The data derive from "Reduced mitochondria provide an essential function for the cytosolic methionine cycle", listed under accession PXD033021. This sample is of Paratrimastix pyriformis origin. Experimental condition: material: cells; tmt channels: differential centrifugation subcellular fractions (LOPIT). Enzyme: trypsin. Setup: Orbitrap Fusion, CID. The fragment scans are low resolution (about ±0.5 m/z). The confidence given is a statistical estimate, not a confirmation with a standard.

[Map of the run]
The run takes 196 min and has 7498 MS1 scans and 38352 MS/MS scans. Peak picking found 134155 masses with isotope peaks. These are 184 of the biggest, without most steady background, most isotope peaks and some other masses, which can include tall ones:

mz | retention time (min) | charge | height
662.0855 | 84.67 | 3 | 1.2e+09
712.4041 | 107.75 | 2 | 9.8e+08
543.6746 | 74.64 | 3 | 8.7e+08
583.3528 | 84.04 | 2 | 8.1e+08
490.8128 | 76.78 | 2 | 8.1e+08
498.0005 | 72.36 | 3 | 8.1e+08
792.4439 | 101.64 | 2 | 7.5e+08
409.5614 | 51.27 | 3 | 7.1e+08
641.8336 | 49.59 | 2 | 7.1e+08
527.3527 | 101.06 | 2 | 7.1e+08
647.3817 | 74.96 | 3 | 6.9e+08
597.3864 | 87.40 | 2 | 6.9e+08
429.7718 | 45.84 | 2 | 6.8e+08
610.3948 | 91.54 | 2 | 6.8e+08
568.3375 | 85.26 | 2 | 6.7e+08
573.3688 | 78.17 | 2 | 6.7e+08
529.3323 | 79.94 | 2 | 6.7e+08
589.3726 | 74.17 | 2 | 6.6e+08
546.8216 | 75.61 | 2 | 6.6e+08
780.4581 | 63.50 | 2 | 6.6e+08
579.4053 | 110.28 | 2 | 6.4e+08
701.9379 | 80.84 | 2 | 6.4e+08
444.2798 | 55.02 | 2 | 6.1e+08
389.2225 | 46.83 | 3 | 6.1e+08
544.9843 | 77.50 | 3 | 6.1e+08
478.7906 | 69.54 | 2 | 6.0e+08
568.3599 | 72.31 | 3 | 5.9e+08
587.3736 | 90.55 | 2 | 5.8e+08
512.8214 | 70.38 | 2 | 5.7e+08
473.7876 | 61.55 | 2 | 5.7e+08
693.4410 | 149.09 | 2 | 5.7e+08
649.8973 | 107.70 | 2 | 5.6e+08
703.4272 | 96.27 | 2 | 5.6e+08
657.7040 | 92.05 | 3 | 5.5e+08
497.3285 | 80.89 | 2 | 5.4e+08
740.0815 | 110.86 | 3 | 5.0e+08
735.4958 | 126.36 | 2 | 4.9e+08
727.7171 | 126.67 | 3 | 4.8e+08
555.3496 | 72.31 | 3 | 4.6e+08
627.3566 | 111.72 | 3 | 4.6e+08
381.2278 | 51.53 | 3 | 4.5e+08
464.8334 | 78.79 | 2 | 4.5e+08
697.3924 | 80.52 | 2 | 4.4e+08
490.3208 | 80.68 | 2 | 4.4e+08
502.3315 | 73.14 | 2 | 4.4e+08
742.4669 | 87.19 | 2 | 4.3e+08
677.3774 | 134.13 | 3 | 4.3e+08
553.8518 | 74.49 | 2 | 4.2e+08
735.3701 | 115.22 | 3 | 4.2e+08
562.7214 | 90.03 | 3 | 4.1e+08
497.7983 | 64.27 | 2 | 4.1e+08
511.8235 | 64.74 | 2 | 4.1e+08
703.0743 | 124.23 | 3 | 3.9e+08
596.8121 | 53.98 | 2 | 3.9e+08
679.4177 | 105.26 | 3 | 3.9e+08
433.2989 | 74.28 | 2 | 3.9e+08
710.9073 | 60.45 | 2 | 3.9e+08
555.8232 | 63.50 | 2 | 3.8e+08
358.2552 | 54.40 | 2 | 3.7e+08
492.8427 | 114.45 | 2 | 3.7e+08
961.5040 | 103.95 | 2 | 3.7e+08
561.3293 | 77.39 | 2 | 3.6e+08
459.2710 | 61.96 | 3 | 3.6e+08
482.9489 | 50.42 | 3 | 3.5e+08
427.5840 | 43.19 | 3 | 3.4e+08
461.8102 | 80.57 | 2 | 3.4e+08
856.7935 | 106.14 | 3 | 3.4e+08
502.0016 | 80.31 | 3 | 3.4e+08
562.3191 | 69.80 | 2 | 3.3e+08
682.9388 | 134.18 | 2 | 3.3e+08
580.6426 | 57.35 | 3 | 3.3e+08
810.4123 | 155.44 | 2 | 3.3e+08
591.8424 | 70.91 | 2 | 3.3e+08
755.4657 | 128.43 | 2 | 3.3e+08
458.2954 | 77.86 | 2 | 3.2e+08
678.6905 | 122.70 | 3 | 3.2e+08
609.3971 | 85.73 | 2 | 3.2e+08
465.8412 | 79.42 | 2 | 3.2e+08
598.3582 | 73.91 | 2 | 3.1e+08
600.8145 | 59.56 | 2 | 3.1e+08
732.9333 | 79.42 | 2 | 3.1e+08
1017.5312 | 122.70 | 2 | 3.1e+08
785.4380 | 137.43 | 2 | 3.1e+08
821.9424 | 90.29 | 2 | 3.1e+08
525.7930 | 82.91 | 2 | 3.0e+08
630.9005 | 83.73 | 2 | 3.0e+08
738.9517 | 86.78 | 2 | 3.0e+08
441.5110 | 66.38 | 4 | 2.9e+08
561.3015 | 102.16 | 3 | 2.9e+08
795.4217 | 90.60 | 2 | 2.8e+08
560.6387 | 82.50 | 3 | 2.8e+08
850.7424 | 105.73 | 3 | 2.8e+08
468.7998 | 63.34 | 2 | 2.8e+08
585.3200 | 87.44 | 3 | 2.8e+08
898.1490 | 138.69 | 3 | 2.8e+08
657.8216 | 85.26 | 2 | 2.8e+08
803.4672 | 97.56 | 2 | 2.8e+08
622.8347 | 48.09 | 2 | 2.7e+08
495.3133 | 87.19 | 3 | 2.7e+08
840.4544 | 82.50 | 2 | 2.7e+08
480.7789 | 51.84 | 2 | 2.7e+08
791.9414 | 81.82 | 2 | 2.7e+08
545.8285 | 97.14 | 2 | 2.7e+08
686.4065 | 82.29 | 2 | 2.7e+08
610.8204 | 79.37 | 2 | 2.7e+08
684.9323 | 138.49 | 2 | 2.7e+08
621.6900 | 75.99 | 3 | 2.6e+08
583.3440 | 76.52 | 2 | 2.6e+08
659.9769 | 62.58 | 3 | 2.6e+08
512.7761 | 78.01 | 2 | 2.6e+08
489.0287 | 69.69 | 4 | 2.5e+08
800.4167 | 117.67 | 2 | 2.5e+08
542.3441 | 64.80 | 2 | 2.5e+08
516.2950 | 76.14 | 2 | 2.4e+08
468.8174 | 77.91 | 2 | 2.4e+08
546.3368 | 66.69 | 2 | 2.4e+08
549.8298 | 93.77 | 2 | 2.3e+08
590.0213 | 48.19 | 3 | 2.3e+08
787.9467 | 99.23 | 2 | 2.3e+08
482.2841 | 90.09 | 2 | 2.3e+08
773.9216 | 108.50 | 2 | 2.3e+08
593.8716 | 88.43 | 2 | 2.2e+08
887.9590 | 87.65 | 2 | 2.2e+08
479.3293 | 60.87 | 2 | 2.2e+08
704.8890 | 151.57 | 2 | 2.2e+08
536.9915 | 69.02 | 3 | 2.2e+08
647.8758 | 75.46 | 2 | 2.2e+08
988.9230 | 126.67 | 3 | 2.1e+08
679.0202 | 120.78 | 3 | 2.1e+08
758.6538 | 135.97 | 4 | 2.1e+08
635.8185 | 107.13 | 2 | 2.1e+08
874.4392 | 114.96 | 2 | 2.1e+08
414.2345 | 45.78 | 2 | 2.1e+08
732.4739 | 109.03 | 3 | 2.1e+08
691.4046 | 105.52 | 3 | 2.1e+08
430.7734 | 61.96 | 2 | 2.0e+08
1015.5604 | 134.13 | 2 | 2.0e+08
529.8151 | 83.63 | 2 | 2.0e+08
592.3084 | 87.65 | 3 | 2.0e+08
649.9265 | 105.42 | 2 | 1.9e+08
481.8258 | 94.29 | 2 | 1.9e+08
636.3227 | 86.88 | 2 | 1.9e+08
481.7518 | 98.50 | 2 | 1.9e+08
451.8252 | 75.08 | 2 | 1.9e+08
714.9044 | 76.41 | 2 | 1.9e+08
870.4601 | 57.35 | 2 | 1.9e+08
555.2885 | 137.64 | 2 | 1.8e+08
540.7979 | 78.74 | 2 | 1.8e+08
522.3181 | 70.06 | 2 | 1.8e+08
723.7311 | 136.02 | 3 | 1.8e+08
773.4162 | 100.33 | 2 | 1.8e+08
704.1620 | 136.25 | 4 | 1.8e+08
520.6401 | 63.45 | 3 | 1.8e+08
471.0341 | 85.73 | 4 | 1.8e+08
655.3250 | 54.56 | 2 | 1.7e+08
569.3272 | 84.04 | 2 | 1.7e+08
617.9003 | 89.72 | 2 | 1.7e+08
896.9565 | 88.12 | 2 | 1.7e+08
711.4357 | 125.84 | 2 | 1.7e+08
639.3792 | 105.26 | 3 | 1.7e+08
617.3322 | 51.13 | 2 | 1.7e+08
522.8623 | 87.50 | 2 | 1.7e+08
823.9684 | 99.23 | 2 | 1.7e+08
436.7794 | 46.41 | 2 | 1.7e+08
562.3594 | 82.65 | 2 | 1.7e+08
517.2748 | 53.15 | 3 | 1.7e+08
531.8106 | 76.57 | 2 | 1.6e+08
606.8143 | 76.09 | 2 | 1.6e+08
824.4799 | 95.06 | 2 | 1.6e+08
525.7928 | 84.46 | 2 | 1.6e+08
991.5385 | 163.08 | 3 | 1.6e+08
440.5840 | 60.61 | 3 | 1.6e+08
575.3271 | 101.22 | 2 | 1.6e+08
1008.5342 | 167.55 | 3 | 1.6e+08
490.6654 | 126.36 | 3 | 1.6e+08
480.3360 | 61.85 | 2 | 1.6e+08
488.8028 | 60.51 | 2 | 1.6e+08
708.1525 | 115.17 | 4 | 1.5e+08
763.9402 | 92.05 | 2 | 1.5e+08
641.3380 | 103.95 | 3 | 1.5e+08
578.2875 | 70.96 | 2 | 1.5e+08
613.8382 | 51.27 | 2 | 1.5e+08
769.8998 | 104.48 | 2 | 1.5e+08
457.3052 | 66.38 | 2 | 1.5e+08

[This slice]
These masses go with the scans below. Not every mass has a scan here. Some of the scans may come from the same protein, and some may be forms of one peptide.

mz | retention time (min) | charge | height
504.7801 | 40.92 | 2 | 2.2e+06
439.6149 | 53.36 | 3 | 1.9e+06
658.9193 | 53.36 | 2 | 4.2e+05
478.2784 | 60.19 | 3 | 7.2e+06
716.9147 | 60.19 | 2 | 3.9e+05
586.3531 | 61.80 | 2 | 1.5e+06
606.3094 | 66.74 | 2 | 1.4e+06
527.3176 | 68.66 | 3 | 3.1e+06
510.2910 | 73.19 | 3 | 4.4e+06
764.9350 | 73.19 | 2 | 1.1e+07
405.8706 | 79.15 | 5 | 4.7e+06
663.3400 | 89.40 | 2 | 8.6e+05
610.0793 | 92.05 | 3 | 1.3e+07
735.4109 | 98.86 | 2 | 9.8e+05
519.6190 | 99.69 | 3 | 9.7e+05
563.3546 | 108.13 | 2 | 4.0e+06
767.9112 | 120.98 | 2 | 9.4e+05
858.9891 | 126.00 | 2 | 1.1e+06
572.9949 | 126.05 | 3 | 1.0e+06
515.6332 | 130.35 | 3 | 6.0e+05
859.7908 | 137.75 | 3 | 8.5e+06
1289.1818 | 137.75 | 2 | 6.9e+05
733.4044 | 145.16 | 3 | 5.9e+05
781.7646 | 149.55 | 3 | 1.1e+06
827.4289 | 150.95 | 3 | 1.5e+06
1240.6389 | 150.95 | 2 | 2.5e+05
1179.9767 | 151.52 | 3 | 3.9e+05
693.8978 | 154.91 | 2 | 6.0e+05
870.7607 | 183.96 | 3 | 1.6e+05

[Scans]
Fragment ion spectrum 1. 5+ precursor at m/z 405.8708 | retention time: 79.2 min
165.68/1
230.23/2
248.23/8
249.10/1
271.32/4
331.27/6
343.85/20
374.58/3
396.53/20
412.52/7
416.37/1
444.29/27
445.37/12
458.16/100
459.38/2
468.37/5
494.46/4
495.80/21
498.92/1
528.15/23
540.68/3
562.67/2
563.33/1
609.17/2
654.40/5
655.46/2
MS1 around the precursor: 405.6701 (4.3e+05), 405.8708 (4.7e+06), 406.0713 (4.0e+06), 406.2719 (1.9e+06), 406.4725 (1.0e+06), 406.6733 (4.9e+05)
Possible peptides: unassigned

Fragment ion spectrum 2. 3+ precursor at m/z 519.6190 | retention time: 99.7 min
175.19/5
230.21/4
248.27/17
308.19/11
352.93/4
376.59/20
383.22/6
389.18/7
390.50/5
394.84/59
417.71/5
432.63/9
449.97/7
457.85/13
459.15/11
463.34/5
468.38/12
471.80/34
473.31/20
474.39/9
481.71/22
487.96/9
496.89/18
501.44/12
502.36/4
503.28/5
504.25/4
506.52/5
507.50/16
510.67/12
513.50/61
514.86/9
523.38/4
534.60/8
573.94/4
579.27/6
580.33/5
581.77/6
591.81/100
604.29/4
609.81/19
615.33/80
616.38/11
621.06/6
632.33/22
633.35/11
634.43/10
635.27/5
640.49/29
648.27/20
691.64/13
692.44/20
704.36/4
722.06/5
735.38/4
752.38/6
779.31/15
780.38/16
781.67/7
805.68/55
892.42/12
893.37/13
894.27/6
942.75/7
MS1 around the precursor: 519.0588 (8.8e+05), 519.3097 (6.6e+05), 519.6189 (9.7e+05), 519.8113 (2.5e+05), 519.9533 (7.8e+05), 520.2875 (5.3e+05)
Possible peptides: {"[+229.1629]-LYWLHPEVDR": "good"}
From: Uncharacterized protein (PAPYR_3455, A0ABQ8UMM1)
Assigned peaks: y1 at 175.19; y5^2 at 308.19; y6^2 at 376.59; y3 at 389.18; b5^2 at 471.80; b2 at 506.52; precursor-18^3 at 513.50; y5 at 615.33; y5 isotope at 616.38; b3 at 692.44; y6-17 at 735.38; y6 at 752.38; b4 at 805.68; b5 at 942.75

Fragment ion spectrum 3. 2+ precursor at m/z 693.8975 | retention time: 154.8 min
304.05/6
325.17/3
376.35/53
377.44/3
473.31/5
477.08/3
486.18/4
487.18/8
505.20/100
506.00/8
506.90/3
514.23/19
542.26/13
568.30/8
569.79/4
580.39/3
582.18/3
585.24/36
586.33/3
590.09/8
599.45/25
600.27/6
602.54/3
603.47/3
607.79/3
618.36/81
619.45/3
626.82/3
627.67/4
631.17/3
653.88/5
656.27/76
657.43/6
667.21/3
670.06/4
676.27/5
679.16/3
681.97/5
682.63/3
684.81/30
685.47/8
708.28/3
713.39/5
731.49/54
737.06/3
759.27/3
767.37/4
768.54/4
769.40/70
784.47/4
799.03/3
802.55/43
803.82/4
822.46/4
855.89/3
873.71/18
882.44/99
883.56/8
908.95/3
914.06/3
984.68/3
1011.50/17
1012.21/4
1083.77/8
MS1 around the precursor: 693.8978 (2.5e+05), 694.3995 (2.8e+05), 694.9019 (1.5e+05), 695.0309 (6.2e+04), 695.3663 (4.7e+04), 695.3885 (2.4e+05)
Possible peptides: {"[+42.0106]-M[+15.9949]NPIAALIEK[+229.1629]": "firm"}
From: RNA-binding protein 34 (PAPYR_7736, A0ABQ8UFL6)
Assigned peaks: b2 at 304.05; y1 at 376.35; y1 isotope at 377.44; a4 at 486.18; y2-18 at 487.18; y2 at 505.20; b4 at 514.23; y8^2 at 542.26; b5-17 at 568.30; b5 at 585.24; b5 isotope at 586.33; y9^2 at 599.45; y3 at 618.36; y3 isotope at 619.45; b6 at 656.27; b6 isotope at 657.43; precursor-18^2 at 684.81; y4 at 731.49; b7 at 769.40; y5-18 at 784.47; y5 at 802.55; y6 at 873.71; b8 at 882.44; b8 isotope at 883.56; b9 at 1011.50; y8 at 1083.77

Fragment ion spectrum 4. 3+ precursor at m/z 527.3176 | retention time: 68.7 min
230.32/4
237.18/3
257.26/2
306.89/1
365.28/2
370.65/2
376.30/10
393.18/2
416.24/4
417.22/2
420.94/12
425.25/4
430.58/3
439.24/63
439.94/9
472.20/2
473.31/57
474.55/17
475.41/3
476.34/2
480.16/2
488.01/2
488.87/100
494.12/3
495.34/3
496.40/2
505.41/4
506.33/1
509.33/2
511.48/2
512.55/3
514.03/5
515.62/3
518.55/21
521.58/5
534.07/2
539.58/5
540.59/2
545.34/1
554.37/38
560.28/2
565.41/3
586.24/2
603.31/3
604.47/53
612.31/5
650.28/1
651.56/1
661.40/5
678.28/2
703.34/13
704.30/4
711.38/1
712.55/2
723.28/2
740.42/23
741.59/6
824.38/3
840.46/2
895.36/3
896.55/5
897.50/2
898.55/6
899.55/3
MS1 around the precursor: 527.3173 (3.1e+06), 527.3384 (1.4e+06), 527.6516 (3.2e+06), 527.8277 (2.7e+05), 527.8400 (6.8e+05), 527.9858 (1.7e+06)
Possible peptides: {"[+229.1629]-SVPVQHVMPK[+229.1629]": "firm"}
From: RNA-binding protein 34 (PAPYR_7736, A0ABQ8UFL6)
Assigned peaks: y2^2 at 237.18; y1 at 376.30; b2 at 416.24; y5^2 at 420.94; b6^2 at 439.24; y2 at 473.31; b7^2 at 488.87; b8^2 at 554.37; y3 at 604.47; b4 at 612.31; y4 at 703.34; y4 isotope at 704.30; b5 at 740.42; b5 isotope at 741.59; y5 at 840.46

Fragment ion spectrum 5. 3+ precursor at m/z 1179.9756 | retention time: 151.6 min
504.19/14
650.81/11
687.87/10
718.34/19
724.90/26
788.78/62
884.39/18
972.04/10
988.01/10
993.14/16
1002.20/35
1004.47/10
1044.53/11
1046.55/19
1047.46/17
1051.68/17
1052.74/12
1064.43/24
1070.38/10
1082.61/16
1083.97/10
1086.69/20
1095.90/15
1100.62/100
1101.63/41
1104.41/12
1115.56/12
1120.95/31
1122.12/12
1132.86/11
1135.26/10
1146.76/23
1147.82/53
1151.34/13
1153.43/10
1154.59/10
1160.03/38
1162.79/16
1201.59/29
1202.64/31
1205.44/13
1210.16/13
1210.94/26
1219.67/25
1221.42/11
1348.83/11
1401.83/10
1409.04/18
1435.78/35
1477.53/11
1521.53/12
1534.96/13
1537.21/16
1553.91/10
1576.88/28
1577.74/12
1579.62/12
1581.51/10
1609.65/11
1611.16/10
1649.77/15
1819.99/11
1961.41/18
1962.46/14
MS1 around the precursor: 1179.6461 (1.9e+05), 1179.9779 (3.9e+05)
Possible peptides: {"[+229.1629]-LNPVAC[+57.0215]HVVDIEPLTDVSFTPGEVLTAGK[+229.1629] as its M+1 isotope": "firm"}
From: Transducin family protein (PAPYR_9704, A0ABQ8U7Q8)
Assigned peaks: y3 at 504.19; y5 at 718.34; b12^2 at 788.78; b6 at 884.39; y17-18^2 at 972.04; b16-18^2 at 993.14; b16^2 at 1002.20; b7-17 at 1004.47; b17^2 at 1051.68; y9-18 at 1082.61; y9 at 1100.62; y9 isotope at 1101.63; y20^2 at 1160.03; y10 at 1201.59; b9-17 at 1202.64; b20-18^2 at 1210.16; b9 at 1219.67; y11 at 1348.83; y12 at 1435.78; y13 at 1534.96; b12 at 1576.88; b12 isotope at 1577.74; b28^2 at 1581.51; y14 at 1649.77

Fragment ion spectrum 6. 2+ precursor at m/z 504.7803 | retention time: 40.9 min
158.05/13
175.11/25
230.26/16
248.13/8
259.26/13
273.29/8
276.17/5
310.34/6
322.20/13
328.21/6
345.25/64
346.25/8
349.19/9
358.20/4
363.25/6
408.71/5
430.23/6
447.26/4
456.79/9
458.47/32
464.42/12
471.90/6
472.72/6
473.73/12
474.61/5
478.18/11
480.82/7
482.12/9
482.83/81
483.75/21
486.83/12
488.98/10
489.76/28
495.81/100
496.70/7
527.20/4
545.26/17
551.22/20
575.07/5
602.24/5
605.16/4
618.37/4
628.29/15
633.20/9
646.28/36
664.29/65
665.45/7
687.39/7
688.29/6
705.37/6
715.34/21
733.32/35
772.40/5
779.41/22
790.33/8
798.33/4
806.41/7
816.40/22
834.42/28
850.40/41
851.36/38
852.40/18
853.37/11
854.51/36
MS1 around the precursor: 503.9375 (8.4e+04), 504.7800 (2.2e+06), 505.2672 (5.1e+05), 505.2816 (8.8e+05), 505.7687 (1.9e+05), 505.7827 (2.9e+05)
Possible peptides: {"[+229.1629]-DISTSTR": "firm"}
From: Uncharacterized protein (PAPYR_1590, A0ABQ8UYQ8)
Assigned peaks: y1-17 at 158.05; y1 at 175.11; b1 at 345.25; y3 at 363.25; a2 at 430.23; y4-17 at 447.26; precursor-18^2 at 495.81; b3-18 at 527.20; b3 at 545.26; y5 at 551.22; a4 at 618.37; b4-18 at 628.29; b4 at 646.28; y6 at 664.29; y6 isotope at 665.45; a5 at 705.37; b5-18 at 715.34; b5 at 733.32; a6 at 806.41; b6-18 at 816.40; b6 at 834.42

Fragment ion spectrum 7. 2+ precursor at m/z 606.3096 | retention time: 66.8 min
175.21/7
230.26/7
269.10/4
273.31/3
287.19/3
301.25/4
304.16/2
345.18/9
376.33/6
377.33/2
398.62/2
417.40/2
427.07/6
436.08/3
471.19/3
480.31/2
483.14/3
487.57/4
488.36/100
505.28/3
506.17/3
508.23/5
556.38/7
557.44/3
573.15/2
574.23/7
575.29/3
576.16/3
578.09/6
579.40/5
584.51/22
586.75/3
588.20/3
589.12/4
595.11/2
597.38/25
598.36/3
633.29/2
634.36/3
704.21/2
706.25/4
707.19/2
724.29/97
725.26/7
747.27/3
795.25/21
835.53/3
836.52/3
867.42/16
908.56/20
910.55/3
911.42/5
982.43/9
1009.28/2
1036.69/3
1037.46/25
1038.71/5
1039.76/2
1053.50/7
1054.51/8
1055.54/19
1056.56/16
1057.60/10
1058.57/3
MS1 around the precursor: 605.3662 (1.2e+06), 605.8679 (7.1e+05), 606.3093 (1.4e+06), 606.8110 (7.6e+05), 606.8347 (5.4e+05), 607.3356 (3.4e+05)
Possible peptides: {"[+229.1629]-DYTDAIER": "firm"}
From: Hydrolase (PAPYR_2805, A0ABQ8UR22)
Assigned peaks: y1 at 175.21; y2-17 at 287.19; y2 at 304.16; b1 at 345.18; y4-17 at 471.19; a2 at 480.31; y4 at 488.36; b2 at 508.23; precursor-18^2 at 597.38; b4-18 at 706.25; b4-18 isotope at 707.19; b4 at 724.29; b4 isotope at 725.26; b5 at 795.25; y7 at 867.42; b6 at 908.56; b7 at 1037.46

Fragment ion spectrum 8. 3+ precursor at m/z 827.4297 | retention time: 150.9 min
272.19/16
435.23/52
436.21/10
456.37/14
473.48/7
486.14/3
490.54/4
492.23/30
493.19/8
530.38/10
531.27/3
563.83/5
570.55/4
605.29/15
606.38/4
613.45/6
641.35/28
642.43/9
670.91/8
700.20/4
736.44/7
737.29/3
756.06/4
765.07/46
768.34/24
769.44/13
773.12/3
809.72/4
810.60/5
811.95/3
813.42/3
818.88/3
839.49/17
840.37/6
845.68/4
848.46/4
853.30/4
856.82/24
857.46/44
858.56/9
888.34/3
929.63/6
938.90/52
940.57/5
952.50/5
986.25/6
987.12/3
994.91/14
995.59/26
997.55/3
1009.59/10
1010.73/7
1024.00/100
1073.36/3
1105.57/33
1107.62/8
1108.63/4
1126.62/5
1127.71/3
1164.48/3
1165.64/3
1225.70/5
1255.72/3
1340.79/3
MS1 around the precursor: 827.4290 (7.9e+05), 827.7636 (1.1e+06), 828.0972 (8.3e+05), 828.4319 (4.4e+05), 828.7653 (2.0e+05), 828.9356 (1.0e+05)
Possible peptides: {"[+229.1629]-LIGGAPDSGEVDMGLAYLGYPR": "firm"}
From: Choice-of-anchor D domain (PAPYR_5643, A0ABQ8UIP6)
Assigned peaks: y2 at 272.19; y3 at 435.23; y3 isotope at 436.21; b2 at 456.37; y4 at 492.23; y4 isotope at 493.19; y5 at 605.29; y5 isotope at 606.38; b5 at 641.35; b5 isotope at 642.43; b12^2 at 670.91; b13^2 at 736.44; b14^2 at 765.07; y6 at 768.34; y6 isotope at 769.44; y7 at 839.49; y7 isotope at 840.37; b16^2 at 856.82; b17^2 at 938.90; b8 at 940.57; y8 at 952.50; b18^2 at 994.91; b9 at 997.55; y9 at 1009.59; y9 isotope at 1010.73; b19^2 at 1024.00; b10 at 1126.62; b10 isotope at 1127.71; b11 at 1225.70; y11 at 1255.72; b12 at 1340.79

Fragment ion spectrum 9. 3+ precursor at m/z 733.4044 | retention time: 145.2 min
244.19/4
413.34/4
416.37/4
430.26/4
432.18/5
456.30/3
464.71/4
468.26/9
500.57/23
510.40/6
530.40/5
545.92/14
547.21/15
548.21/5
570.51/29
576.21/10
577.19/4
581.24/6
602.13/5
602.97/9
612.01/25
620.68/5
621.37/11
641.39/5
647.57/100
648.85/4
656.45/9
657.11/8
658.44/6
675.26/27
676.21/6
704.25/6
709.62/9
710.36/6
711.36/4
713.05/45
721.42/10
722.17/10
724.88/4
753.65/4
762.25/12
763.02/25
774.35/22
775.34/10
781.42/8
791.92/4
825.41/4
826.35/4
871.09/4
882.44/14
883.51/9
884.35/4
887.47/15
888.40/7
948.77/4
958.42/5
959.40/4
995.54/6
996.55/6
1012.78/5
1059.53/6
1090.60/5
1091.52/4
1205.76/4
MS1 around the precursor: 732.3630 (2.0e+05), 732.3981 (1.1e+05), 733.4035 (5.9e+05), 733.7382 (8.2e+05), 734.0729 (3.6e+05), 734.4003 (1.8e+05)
Possible peptides: {"[+229.1629]-LLGQALDQATALVQDEQR": "firm"}
From: CHY zinc finger protein (PAPYR_2105, A0ABQ8UQS5)
Assigned peaks: y3 at 432.18; b2 at 456.30; y9^2 at 530.40; y4 at 547.21; y4 isotope at 548.21; b9^2 at 570.51; b10-18^2 at 612.01; b4 at 641.39; b11-18^2 at 647.57; b11^2 at 656.45; y5 at 675.26; y5 isotope at 676.21; b12^2 at 713.05; b13^2 at 762.25; y6 at 774.35; y6 isotope at 775.34; b6 at 825.41; y7 at 887.47; y7 isotope at 888.40; y8 at 958.42; y9 at 1059.53

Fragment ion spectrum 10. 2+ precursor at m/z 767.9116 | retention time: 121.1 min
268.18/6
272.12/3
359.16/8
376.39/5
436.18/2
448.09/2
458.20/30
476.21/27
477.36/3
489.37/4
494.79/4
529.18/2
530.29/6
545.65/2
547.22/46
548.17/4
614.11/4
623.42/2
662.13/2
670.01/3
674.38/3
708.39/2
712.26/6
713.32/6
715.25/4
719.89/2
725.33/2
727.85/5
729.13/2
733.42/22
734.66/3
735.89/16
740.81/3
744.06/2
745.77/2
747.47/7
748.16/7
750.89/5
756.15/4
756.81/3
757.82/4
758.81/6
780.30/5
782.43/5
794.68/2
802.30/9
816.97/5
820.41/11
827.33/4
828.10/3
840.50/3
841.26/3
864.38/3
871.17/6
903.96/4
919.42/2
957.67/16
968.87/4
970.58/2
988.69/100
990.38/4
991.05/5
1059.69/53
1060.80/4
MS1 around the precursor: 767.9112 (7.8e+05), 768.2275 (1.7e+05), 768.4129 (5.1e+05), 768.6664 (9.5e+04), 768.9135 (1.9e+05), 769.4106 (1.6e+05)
Possible peptides: {"[+42.0106]-SC[+57.0215]SVAPASPFLK[+229.1629]": "firm"}
From: SSS sodium solute transporter (PAPYR_6955, A0ABQ8UI54)
Assigned peaks: b2-18 at 272.12; b3-18 at 359.16; y1 at 376.39; b4-18 at 458.20; b4 at 476.21; b4 isotope at 477.36; y2 at 489.37; b5-18 at 529.18; b5 at 547.22; b5 isotope at 548.17; b7 at 715.25; y4 at 733.42; b8 at 802.30; y5 at 820.41; y7-18 at 970.58; y7 at 988.69; y8 at 1059.69; y8 isotope at 1060.80

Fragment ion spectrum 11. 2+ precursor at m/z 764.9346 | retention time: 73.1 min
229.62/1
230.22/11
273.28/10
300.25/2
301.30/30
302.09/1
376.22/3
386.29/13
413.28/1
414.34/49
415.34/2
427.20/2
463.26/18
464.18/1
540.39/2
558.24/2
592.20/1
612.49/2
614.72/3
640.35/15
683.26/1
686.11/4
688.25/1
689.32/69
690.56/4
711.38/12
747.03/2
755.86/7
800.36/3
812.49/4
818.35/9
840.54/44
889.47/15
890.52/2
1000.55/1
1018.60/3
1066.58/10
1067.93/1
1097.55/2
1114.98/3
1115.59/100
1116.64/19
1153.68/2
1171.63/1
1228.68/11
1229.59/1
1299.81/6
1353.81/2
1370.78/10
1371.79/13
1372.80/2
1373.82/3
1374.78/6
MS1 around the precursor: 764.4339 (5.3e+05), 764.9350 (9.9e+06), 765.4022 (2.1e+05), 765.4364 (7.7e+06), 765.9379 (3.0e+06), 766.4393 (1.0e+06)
Possible peptides: {"[+229.1629]-ALPEAEPESK[+229.1629]": "firm"}
From: Uncharacterized protein (PAPYR_1590, A0ABQ8UYQ8)
Assigned peaks: a1 at 273.28; b1 at 301.30; y1 at 376.22; a2 at 386.29; b2 at 414.34; b2 isotope at 415.34; y2 at 463.26; y2 isotope at 464.18; y8^2 at 558.24; y9^2 at 614.72; b4 at 640.35; y4 at 689.32; b5 at 711.38; precursor-18^2 at 755.86; y5-18 at 800.36; a6 at 812.49; y5 at 818.35; b6 at 840.54; y6 at 889.47; y6 isotope at 890.52; y7-18 at 1000.55; y7 at 1018.60; b8 at 1066.58; y8-18 at 1097.55; y8 at 1115.59; y8 isotope at 1116.64; b9 at 1153.68; y9 at 1228.68; y9 isotope at 1229.59

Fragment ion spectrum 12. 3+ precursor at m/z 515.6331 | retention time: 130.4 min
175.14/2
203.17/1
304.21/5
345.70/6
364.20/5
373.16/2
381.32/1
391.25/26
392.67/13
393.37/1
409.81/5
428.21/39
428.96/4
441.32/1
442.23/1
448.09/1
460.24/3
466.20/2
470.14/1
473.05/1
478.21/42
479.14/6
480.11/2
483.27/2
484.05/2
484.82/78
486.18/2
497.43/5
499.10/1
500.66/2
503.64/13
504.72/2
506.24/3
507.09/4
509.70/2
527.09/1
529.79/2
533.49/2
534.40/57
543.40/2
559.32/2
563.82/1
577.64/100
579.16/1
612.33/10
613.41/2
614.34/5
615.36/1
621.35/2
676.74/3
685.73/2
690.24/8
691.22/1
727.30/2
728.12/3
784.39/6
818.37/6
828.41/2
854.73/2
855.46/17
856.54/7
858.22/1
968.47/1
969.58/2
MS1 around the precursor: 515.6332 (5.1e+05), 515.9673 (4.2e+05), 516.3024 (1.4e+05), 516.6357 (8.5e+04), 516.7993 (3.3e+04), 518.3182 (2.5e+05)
Possible peptides: {"[+229.1629]-ALEALGALVSSER": "firm"}
From: ATP-dependent RNA helicase DDX51 (PAPYR_6719, A0ABQ8UEL2)
Assigned peaks: y1 at 175.14; y2 at 304.21; y6^2 at 345.70; y3 at 391.25; b6^2 at 392.67; y8^2 at 409.81; b7^2 at 428.21; y4-18 at 460.24; y9^2 at 466.20; y4 at 478.21; y4 isotope at 479.14; b8^2 at 484.82; precursor-18^3 at 509.70; b9^2 at 534.40; b10^2 at 577.64; b11-18^2 at 612.33; b4 at 614.34; b4 isotope at 615.36; b11^2 at 621.35; y6 at 690.24; y6 isotope at 691.22; b5 at 727.30; b6 at 784.39; y8 at 818.37; b7 at 855.46; b7 isotope at 856.54

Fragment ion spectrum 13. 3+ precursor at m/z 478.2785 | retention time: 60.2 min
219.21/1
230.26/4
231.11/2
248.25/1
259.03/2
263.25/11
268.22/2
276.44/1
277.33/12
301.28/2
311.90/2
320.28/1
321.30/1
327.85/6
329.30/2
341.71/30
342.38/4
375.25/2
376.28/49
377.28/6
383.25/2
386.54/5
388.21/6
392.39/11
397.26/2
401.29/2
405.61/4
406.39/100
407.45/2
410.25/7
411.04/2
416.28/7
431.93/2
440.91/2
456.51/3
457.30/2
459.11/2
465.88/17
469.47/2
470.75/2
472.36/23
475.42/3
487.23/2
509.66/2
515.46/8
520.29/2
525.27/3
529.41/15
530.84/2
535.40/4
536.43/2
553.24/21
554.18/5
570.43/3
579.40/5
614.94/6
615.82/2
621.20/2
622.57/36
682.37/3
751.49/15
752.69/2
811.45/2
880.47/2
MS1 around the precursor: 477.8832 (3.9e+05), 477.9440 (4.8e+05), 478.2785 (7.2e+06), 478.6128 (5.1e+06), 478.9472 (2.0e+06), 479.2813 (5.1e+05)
Possible peptides: {"[+229.1629]-VSHEEFVK[+229.1629]": "firm"}
From: RNA-binding protein 34 (PAPYR_7736, A0ABQ8UFL6)
Assigned peaks: b3^2 at 277.33; b1 at 329.30; b4^2 at 341.71; y1 at 376.28; y1 isotope at 377.28; a2 at 388.21; b5-18^2 at 397.26; b5^2 at 406.39; b2 at 416.28; y5^2 at 440.91; precursor-18^3 at 472.36; y2 at 475.42; a3 at 525.27; b7^2 at 529.41; b3-18 at 535.40; b3-18 isotope at 536.43; b3 at 553.24; b3 isotope at 554.18; y3 at 622.57; b4 at 682.37; y4 at 751.49; y4 isotope at 752.69; b5 at 811.45

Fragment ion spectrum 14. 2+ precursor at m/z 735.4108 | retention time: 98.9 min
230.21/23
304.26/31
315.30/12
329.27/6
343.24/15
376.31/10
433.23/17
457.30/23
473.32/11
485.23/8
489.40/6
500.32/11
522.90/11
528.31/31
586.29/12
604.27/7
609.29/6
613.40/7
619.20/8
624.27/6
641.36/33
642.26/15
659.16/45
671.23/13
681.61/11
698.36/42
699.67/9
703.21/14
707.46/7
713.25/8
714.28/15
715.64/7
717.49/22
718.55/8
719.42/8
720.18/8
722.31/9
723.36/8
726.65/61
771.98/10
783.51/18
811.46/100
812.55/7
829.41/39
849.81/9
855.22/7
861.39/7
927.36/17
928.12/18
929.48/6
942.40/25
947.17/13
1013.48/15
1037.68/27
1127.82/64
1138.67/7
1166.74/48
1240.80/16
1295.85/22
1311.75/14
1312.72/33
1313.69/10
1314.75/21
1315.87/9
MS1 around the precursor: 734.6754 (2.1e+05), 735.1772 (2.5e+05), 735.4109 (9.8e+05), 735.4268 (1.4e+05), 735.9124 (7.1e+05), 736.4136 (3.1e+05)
Possible peptides: {"[+229.1629]-INALGLPEEER": "firm"}
From: Flagellar associated protein (PAPYR_856, A0ABQ8USZ6)
Assigned peaks: y2 at 304.26; a1 at 315.30; b1 at 343.24; y3 at 433.23; b2 at 457.30; a3 at 500.32; b3 at 528.31; a4 at 613.40; b4-17 at 624.27; b4 at 641.36; b4 isotope at 642.26; y5 at 659.16; b5 at 698.36; precursor-18^2 at 726.65; a6 at 783.51; b6 at 811.46; b6 isotope at 812.55; y7 at 829.41; y8 at 942.40; y9 at 1013.48; b8 at 1037.68; y10 at 1127.82; a9 at 1138.67; b9 at 1166.74; b10 at 1295.85

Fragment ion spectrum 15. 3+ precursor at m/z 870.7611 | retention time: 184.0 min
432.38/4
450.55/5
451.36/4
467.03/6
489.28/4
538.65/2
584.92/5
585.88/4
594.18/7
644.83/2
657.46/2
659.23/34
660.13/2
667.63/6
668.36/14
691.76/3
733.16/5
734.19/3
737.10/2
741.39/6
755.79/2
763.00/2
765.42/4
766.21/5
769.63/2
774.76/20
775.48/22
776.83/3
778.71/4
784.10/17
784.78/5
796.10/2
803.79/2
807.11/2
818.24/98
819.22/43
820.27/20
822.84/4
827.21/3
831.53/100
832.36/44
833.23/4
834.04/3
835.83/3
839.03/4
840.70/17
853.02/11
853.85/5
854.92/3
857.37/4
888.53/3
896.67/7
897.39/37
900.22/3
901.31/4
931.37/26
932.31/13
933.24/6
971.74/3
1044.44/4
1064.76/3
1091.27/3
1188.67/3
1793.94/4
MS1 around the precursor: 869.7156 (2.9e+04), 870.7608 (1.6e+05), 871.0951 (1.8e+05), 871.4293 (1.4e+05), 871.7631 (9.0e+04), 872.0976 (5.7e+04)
Possible peptides: {"[+229.1629]-TMPDLLADTFMTLLPEC[+57.0215]C[+57.0215]PR": "good"}
From: Uncharacterized protein (PAPYR_8162, A0ABQ8UBC9)
Assigned peaks: y3 at 432.38; b10-18^2 at 659.23; y12^2 at 763.00; b12-18^2 at 774.76; b12^2 at 784.10; y6 at 818.24; y6 isotope at 819.22; b13-18^2 at 831.53; b13^2 at 840.70; b14^2 at 897.39; y7 at 931.37; y7 isotope at 932.31; b7 at 971.74; y8 at 1044.44

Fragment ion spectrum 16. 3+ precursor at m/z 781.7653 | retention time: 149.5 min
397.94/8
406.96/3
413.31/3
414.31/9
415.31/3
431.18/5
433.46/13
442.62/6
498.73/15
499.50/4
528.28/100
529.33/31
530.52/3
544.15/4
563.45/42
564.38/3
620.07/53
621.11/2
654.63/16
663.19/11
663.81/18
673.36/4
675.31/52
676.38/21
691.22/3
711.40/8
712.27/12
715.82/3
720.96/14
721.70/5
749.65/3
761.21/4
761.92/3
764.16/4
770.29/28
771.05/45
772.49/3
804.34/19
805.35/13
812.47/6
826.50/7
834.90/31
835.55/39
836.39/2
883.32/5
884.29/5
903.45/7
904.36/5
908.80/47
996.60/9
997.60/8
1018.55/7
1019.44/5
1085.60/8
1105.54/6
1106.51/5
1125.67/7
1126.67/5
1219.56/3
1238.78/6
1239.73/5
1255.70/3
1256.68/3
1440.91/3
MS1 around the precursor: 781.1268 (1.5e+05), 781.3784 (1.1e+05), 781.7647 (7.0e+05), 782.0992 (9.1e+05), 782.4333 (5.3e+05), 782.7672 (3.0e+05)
Possible peptides: {"[+229.1629]-ALPSLTALELSDVEFPQQR": "firm"}
From: Uncharacterized protein (PAPYR_8162, A0ABQ8UBC9)
Assigned peaks: b2 at 414.31; b2 isotope at 415.31; y3 at 431.18; b8^2 at 498.73; y4 at 528.28; y4 isotope at 529.33; b9^2 at 563.45; b10^2 at 620.07; b11-18^2 at 654.63; b11^2 at 663.81; y5 at 675.31; y5 isotope at 676.38; b5 at 711.40; b12-18^2 or b12-17^2 at 712.27; b12^2 at 720.96; b13^2 at 770.29; y6 at 804.34; b6 at 812.47; b14^2 at 834.90; y7 at 903.45; y7 isotope at 904.36; b15^2 at 908.80; b8 at 996.60; y8 at 1018.55; y8 isotope at 1019.44; y9 at 1105.54; y9 isotope at 1106.51; b9 at 1125.67; b9 isotope at 1126.67; b10 at 1238.78; b10 isotope at 1239.73; b12 at 1440.91

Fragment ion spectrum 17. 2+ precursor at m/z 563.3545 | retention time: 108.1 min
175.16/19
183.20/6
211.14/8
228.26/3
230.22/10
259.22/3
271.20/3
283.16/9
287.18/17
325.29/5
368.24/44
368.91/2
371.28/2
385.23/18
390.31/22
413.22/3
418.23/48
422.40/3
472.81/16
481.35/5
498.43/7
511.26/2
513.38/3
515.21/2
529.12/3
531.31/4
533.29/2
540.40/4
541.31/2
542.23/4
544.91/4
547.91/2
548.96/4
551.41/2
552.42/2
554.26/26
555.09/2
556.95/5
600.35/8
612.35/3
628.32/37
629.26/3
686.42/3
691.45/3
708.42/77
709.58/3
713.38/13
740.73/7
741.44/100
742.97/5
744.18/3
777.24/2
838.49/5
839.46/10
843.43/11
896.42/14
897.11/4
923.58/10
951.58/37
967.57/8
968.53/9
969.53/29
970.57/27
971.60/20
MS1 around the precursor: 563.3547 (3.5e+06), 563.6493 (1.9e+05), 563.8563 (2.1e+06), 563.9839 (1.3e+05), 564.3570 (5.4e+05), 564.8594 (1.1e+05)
Possible peptides: {"[+229.1629]-GMPILPLR": "firm"}
From: Actin-related protein 2/3 complex subunit 3 (PAPYR_854, A0ABQ8UT04)
Assigned peaks: y1 at 175.16; a1 at 259.22; y2-17 at 271.20; b1 at 287.18; y3-17 at 368.24; y3 at 385.23; a2 at 390.31; b2 at 418.23; y4-17 at 481.35; b3 at 515.21; precursor-18^2 at 554.26; a4 at 600.35; b4 at 628.32; b4 isotope at 629.26; y6-17 at 691.45; y6 at 708.42; y6 isotope at 709.58; b5 at 741.44; b6 at 838.49; y7 at 839.46; a7 at 923.58; b7 at 951.58

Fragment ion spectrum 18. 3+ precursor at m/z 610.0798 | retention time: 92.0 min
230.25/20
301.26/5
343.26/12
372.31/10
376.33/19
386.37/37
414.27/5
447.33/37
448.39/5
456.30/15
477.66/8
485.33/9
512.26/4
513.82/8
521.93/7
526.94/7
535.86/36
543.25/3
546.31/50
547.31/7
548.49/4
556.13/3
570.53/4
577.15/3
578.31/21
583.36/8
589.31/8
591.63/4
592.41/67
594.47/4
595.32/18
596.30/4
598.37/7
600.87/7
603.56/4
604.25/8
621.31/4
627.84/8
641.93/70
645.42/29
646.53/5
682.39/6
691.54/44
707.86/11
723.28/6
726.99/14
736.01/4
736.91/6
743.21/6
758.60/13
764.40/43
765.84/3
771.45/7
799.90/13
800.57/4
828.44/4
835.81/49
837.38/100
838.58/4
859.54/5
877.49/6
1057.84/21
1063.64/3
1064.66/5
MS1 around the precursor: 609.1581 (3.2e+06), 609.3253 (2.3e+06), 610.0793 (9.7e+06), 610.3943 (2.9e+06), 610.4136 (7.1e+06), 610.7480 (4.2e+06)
Possible peptides: {"[+229.1629]-ALK[+229.1629]PTTLVVAK[+229.1629]": "firm"}
From: RNA-binding protein 34 (PAPYR_7736, A0ABQ8UFL6)
Assigned peaks: b1 at 301.26; y1 at 376.33; a2 at 386.37; b2 at 414.27; y2 at 447.33; y2 isotope at 448.39; b5^2 at 485.33; b6^2 at 535.86; y3 at 546.31; y3 isotope at 547.31; b7^2 at 592.41; precursor-18^3 at 604.25; b8^2 at 641.93; y4 at 645.42; y4 isotope at 646.53; b9^2 at 691.54; y9^2 at 707.86; b10^2 at 726.99; y5 at 758.60; y10^2 at 764.40; y6 at 859.54; y8 at 1057.84

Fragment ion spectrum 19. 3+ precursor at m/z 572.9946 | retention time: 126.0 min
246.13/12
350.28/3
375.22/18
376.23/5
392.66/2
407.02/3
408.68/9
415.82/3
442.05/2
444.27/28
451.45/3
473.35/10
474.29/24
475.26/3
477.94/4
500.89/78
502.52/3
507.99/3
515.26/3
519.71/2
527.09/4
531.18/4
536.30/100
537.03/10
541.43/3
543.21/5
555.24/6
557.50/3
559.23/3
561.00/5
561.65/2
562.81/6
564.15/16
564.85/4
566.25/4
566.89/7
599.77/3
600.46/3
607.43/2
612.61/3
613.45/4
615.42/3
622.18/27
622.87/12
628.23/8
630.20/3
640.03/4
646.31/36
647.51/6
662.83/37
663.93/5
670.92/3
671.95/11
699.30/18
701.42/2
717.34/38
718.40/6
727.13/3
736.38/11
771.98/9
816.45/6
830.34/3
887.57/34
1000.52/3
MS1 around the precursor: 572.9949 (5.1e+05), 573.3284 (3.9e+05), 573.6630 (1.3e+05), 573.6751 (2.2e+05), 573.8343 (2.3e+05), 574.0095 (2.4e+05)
Possible peptides: {"[+229.1629]-ISLSADAIAATVEAR": "firm"}
From: Choice-of-anchor D domain (PAPYR_5643, A0ABQ8UIP6)
Assigned peaks: y2 at 246.13; y3 at 375.22; y3 isotope at 376.23; b6^2 at 408.68; y8^2 at 415.82; b7^2 at 444.27; y4 at 474.29; y4 isotope at 475.26; b8^2 at 500.89; b9^2 at 536.30; b11^2 at 622.18; y6 at 646.31; b12-18^2 at 662.83; b12^2 at 671.95; b5 at 701.42; y7 at 717.34; y7 isotope at 718.40; b13^2 at 736.38; b14^2 at 771.98; b6 at 816.45; b7 at 887.57; b8 at 1000.52

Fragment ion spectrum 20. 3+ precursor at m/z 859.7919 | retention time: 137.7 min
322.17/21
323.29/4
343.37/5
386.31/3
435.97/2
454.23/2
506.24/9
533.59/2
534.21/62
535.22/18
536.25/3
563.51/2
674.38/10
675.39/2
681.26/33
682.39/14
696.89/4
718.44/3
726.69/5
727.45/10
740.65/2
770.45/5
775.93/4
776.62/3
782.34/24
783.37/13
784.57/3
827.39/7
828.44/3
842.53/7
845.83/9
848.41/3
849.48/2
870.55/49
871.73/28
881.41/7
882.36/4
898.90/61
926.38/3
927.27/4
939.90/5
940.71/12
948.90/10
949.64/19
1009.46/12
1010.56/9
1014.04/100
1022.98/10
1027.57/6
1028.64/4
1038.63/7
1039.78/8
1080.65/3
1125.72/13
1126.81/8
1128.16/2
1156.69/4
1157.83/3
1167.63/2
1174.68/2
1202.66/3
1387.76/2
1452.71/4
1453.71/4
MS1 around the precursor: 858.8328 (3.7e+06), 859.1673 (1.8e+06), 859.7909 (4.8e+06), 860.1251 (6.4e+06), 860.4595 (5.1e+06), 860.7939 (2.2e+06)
Possible peptides: {"[+229.1629]-IYPAPVPASPTSSAQVTFPDFR": "firm"}
From: Actin-related protein 2/3 complex subunit 3 (PAPYR_854, A0ABQ8UT04)
Assigned peaks: y2 at 322.17; b2 at 506.24; y4 at 534.21; y4 isotope at 535.22; b4 at 674.38; b4 isotope at 675.39; y5 at 681.26; y5 isotope at 682.39; b12-18^2 at 696.89; y14^2 at 770.45; b14-18^2 at 775.93; y6 at 782.34; y6 isotope at 783.37; a6 at 842.53; y16-17^2 or y16-18^2 at 845.83; b6 at 870.55; b6 isotope at 871.73; y7 at 881.41; y7 isotope at 882.36; b16^2 at 898.90; b17^2 at 948.90; y8 at 1009.46; y8 isotope at 1010.56; b18-18^2 at 1014.04; b18^2 at 1022.98; y20-18^2 at 1027.57; b8 at 1038.63; y9 at 1080.65; b9 at 1125.72; b9 isotope at 1126.81; y10 at 1167.63; y13 at 1452.71; y13 isotope at 1453.71

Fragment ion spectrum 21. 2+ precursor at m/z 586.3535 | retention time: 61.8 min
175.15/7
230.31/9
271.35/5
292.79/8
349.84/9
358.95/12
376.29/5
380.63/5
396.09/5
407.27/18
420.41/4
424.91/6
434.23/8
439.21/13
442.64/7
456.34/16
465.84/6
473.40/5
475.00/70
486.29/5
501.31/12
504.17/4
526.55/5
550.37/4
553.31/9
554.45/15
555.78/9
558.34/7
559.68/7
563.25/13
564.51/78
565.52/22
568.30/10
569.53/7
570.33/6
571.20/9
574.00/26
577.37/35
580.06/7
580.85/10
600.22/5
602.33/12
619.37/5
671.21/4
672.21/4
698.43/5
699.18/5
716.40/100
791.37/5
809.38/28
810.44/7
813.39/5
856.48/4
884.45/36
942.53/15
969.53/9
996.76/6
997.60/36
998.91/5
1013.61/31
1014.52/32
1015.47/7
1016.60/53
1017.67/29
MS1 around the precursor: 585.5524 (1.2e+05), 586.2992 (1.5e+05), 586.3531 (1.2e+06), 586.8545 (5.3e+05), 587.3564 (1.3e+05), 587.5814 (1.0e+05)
Possible peptides: unknown

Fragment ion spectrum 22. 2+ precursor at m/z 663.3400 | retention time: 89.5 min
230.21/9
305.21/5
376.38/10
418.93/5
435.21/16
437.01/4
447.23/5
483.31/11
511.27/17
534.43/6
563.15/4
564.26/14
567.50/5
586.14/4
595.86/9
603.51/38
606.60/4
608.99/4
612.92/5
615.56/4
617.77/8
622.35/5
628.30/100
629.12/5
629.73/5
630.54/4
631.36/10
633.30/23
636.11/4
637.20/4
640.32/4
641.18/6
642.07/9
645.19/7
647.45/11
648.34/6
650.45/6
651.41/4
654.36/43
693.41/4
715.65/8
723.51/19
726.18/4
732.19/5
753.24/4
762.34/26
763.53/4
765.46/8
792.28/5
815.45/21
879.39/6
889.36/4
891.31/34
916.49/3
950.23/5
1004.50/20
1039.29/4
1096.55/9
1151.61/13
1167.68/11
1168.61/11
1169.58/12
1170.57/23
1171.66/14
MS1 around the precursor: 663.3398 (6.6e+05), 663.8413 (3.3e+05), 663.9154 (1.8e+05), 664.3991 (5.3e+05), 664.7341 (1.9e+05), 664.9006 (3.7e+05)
Possible peptides: {"[+229.1629]-GC[+57.0215]SVEEIFR": "firm"}
From: Hydrolase (PAPYR_2805, A0ABQ8UR22)
Assigned peaks: y2-17 at 305.21; y3 at 435.21; b2 at 447.23; y8-18^2 at 511.27; y4 at 564.26; b4 at 633.30; precursor-18^2 at 654.36; y5 at 693.41; b5 at 762.34; b5 isotope at 763.53; y7 at 879.39; b6 at 891.31; b7 at 1004.50; b8 at 1151.61

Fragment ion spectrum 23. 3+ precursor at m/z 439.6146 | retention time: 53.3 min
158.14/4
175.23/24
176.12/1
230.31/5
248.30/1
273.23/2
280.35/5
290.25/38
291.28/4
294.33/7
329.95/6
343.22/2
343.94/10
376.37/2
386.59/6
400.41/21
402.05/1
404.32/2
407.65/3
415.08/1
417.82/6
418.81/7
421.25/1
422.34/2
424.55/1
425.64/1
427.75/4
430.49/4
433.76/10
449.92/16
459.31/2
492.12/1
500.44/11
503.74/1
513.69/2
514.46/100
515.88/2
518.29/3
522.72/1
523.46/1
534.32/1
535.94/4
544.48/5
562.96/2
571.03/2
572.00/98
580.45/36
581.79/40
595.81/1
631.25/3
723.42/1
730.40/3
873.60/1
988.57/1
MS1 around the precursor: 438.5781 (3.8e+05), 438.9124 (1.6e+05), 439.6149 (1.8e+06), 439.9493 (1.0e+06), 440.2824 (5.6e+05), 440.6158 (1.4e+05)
Possible peptides: {"[+229.1629]-K[+229.1629]VIVEDR": "firm"}
From: RNA-binding protein 34 (PAPYR_7736, A0ABQ8UFL6)
Assigned peaks: y1-17 at 158.14; y1 at 175.23; y2-17 at 273.23; y2 at 290.25; b1^2 at 294.33; b2^2 at 343.94; b3^2 at 400.41; precursor-18^3 at 433.76; b4^2 at 449.92; y4-18 at 500.44; b5^2 at 514.46; y4 at 518.29; b6-18^2 at 562.96; b6^2 at 572.00; y5 at 631.25; y6 at 730.40

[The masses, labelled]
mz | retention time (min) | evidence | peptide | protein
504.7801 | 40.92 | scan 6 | [+229.1629]-DISTSTR | Uncharacterized protein (A0ABQ8UYQ8)
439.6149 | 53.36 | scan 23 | [+229.1629]-K[+229.1629]VIVEDR | RNA-binding protein 34 (A0ABQ8UFL6)
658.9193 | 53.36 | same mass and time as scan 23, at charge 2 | [+229.1629]-K[+229.1629]VIVEDR | RNA-binding protein 34 (A0ABQ8UFL6)
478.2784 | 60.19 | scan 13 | [+229.1629]-VSHEEFVK[+229.1629] | RNA-binding protein 34 (A0ABQ8UFL6)
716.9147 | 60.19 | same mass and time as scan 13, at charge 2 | [+229.1629]-VSHEEFVK[+229.1629] | RNA-binding protein 34 (A0ABQ8UFL6)
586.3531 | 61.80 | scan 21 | unlabelled | -
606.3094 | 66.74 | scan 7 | [+229.1629]-DYTDAIER | Hydrolase (A0ABQ8UR22)
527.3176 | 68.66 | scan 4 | [+229.1629]-SVPVQHVMPK[+229.1629] | RNA-binding protein 34 (A0ABQ8UFL6)
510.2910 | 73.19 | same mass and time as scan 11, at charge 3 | [+229.1629]-ALPEAEPESK[+229.1629] | Uncharacterized protein (A0ABQ8UYQ8)
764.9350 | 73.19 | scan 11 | [+229.1629]-ALPEAEPESK[+229.1629] | Uncharacterized protein (A0ABQ8UYQ8)
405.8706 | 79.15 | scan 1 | unlabelled | -
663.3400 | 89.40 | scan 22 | [+229.1629]-GC[+57.0215]SVEEIFR | Hydrolase (A0ABQ8UR22)
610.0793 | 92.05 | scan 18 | [+229.1629]-ALK[+229.1629]PTTLVVAK[+229.1629] | RNA-binding protein 34 (A0ABQ8UFL6)
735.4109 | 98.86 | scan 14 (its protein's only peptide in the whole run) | [+229.1629]-INALGLPEEER | Flagellar associated protein (A0ABQ8USZ6) (rests on one peptide)
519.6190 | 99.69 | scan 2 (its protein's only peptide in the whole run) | [+229.1629]-LYWLHPEVDR | Uncharacterized protein (A0ABQ8UMM1) (rests on one peptide)
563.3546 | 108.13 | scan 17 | [+229.1629]-GMPILPLR | Actin-related protein 2/3 complex subunit 3 (A0ABQ8UT04)
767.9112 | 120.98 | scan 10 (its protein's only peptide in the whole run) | [+42.0106]-SC[+57.0215]SVAPASPFLK[+229.1629] | SSS sodium solute transporter (A0ABQ8UI54) (rests on one peptide)
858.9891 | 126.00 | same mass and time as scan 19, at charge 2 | [+229.1629]-ISLSADAIAATVEAR | Choice-of-anchor D domain (A0ABQ8UIP6)
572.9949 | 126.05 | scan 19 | [+229.1629]-ISLSADAIAATVEAR | Choice-of-anchor D domain (A0ABQ8UIP6)
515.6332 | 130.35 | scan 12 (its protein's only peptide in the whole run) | [+229.1629]-ALEALGALVSSER | ATP-dependent RNA helicase DDX51 (A0ABQ8UEL2) (rests on one peptide)
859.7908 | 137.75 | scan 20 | [+229.1629]-IYPAPVPASPTSSAQVTFPDFR | Actin-related protein 2/3 complex subunit 3 (A0ABQ8UT04)
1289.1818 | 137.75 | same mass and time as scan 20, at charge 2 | [+229.1629]-IYPAPVPASPTSSAQVTFPDFR | Actin-related protein 2/3 complex subunit 3 (A0ABQ8UT04)
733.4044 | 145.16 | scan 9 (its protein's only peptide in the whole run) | [+229.1629]-LLGQALDQATALVQDEQR | CHY zinc finger protein (A0ABQ8UQS5) (rests on one peptide)
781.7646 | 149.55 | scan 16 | [+229.1629]-ALPSLTALELSDVEFPQQR | Uncharacterized protein (A0ABQ8UBC9)
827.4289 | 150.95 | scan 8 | [+229.1629]-LIGGAPDSGEVDMGLAYLGYPR | Choice-of-anchor D domain (A0ABQ8UIP6)
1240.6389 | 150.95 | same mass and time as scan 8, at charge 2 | [+229.1629]-LIGGAPDSGEVDMGLAYLGYPR | Choice-of-anchor D domain (A0ABQ8UIP6)
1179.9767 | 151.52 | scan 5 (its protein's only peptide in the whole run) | [+229.1629]-LNPVAC[+57.0215]HVVDIEPLTDVSFTPGEVLTAGK[+229.1629] as its M+1 isotope | Transducin family protein (A0ABQ8U7Q8) (rests on one peptide)
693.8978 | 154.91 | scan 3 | [+42.0106]-M[+15.9949]NPIAALIEK[+229.1629] | RNA-binding protein 34 (A0ABQ8UFL6)
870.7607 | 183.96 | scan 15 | [+229.1629]-TMPDLLADTFMTLLPEC[+57.0215]C[+57.0215]PR | Uncharacterized protein (A0ABQ8UBC9)

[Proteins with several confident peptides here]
- Scans 3, 4, 13, 18 and 23: 5 peptides of RNA-binding protein 34 (PAPYR_7736, A0ABQ8UFL6). These scans cover residues 1-10, 42-49, 86-95, 102-108 and 278-288 of its 463 residues.
- Scans 6 and 11: 2 peptides of Uncharacterized protein (PAPYR_1590, A0ABQ8UYQ8). These scans cover residues 58-64 and 213-222 of its 225 residues.
- Scans 7 and 22: 2 peptides of Hydrolase (PAPYR_2805, A0ABQ8UR22). These scans cover residues 96-103 and 253-261 of its 273 residues.
- Scans 8 and 19: 2 peptides of Choice-of-anchor D domain (PAPYR_5643, A0ABQ8UIP6). These scans cover residues 1404-1425 and 1481-1495 of its 2750 residues.
- Scans 15 and 16: 2 peptides of Uncharacterized protein (PAPYR_8162, A0ABQ8UBC9). These scans cover residues 533-552 and 642-660 of its 3112 residues.
- Scans 17 and 20: 2 peptides of Actin-related protein 2/3 complex subunit 3 (PAPYR_854, A0ABQ8UT04). These scans cover residues 23-30 and 152-173 of its 194 residues.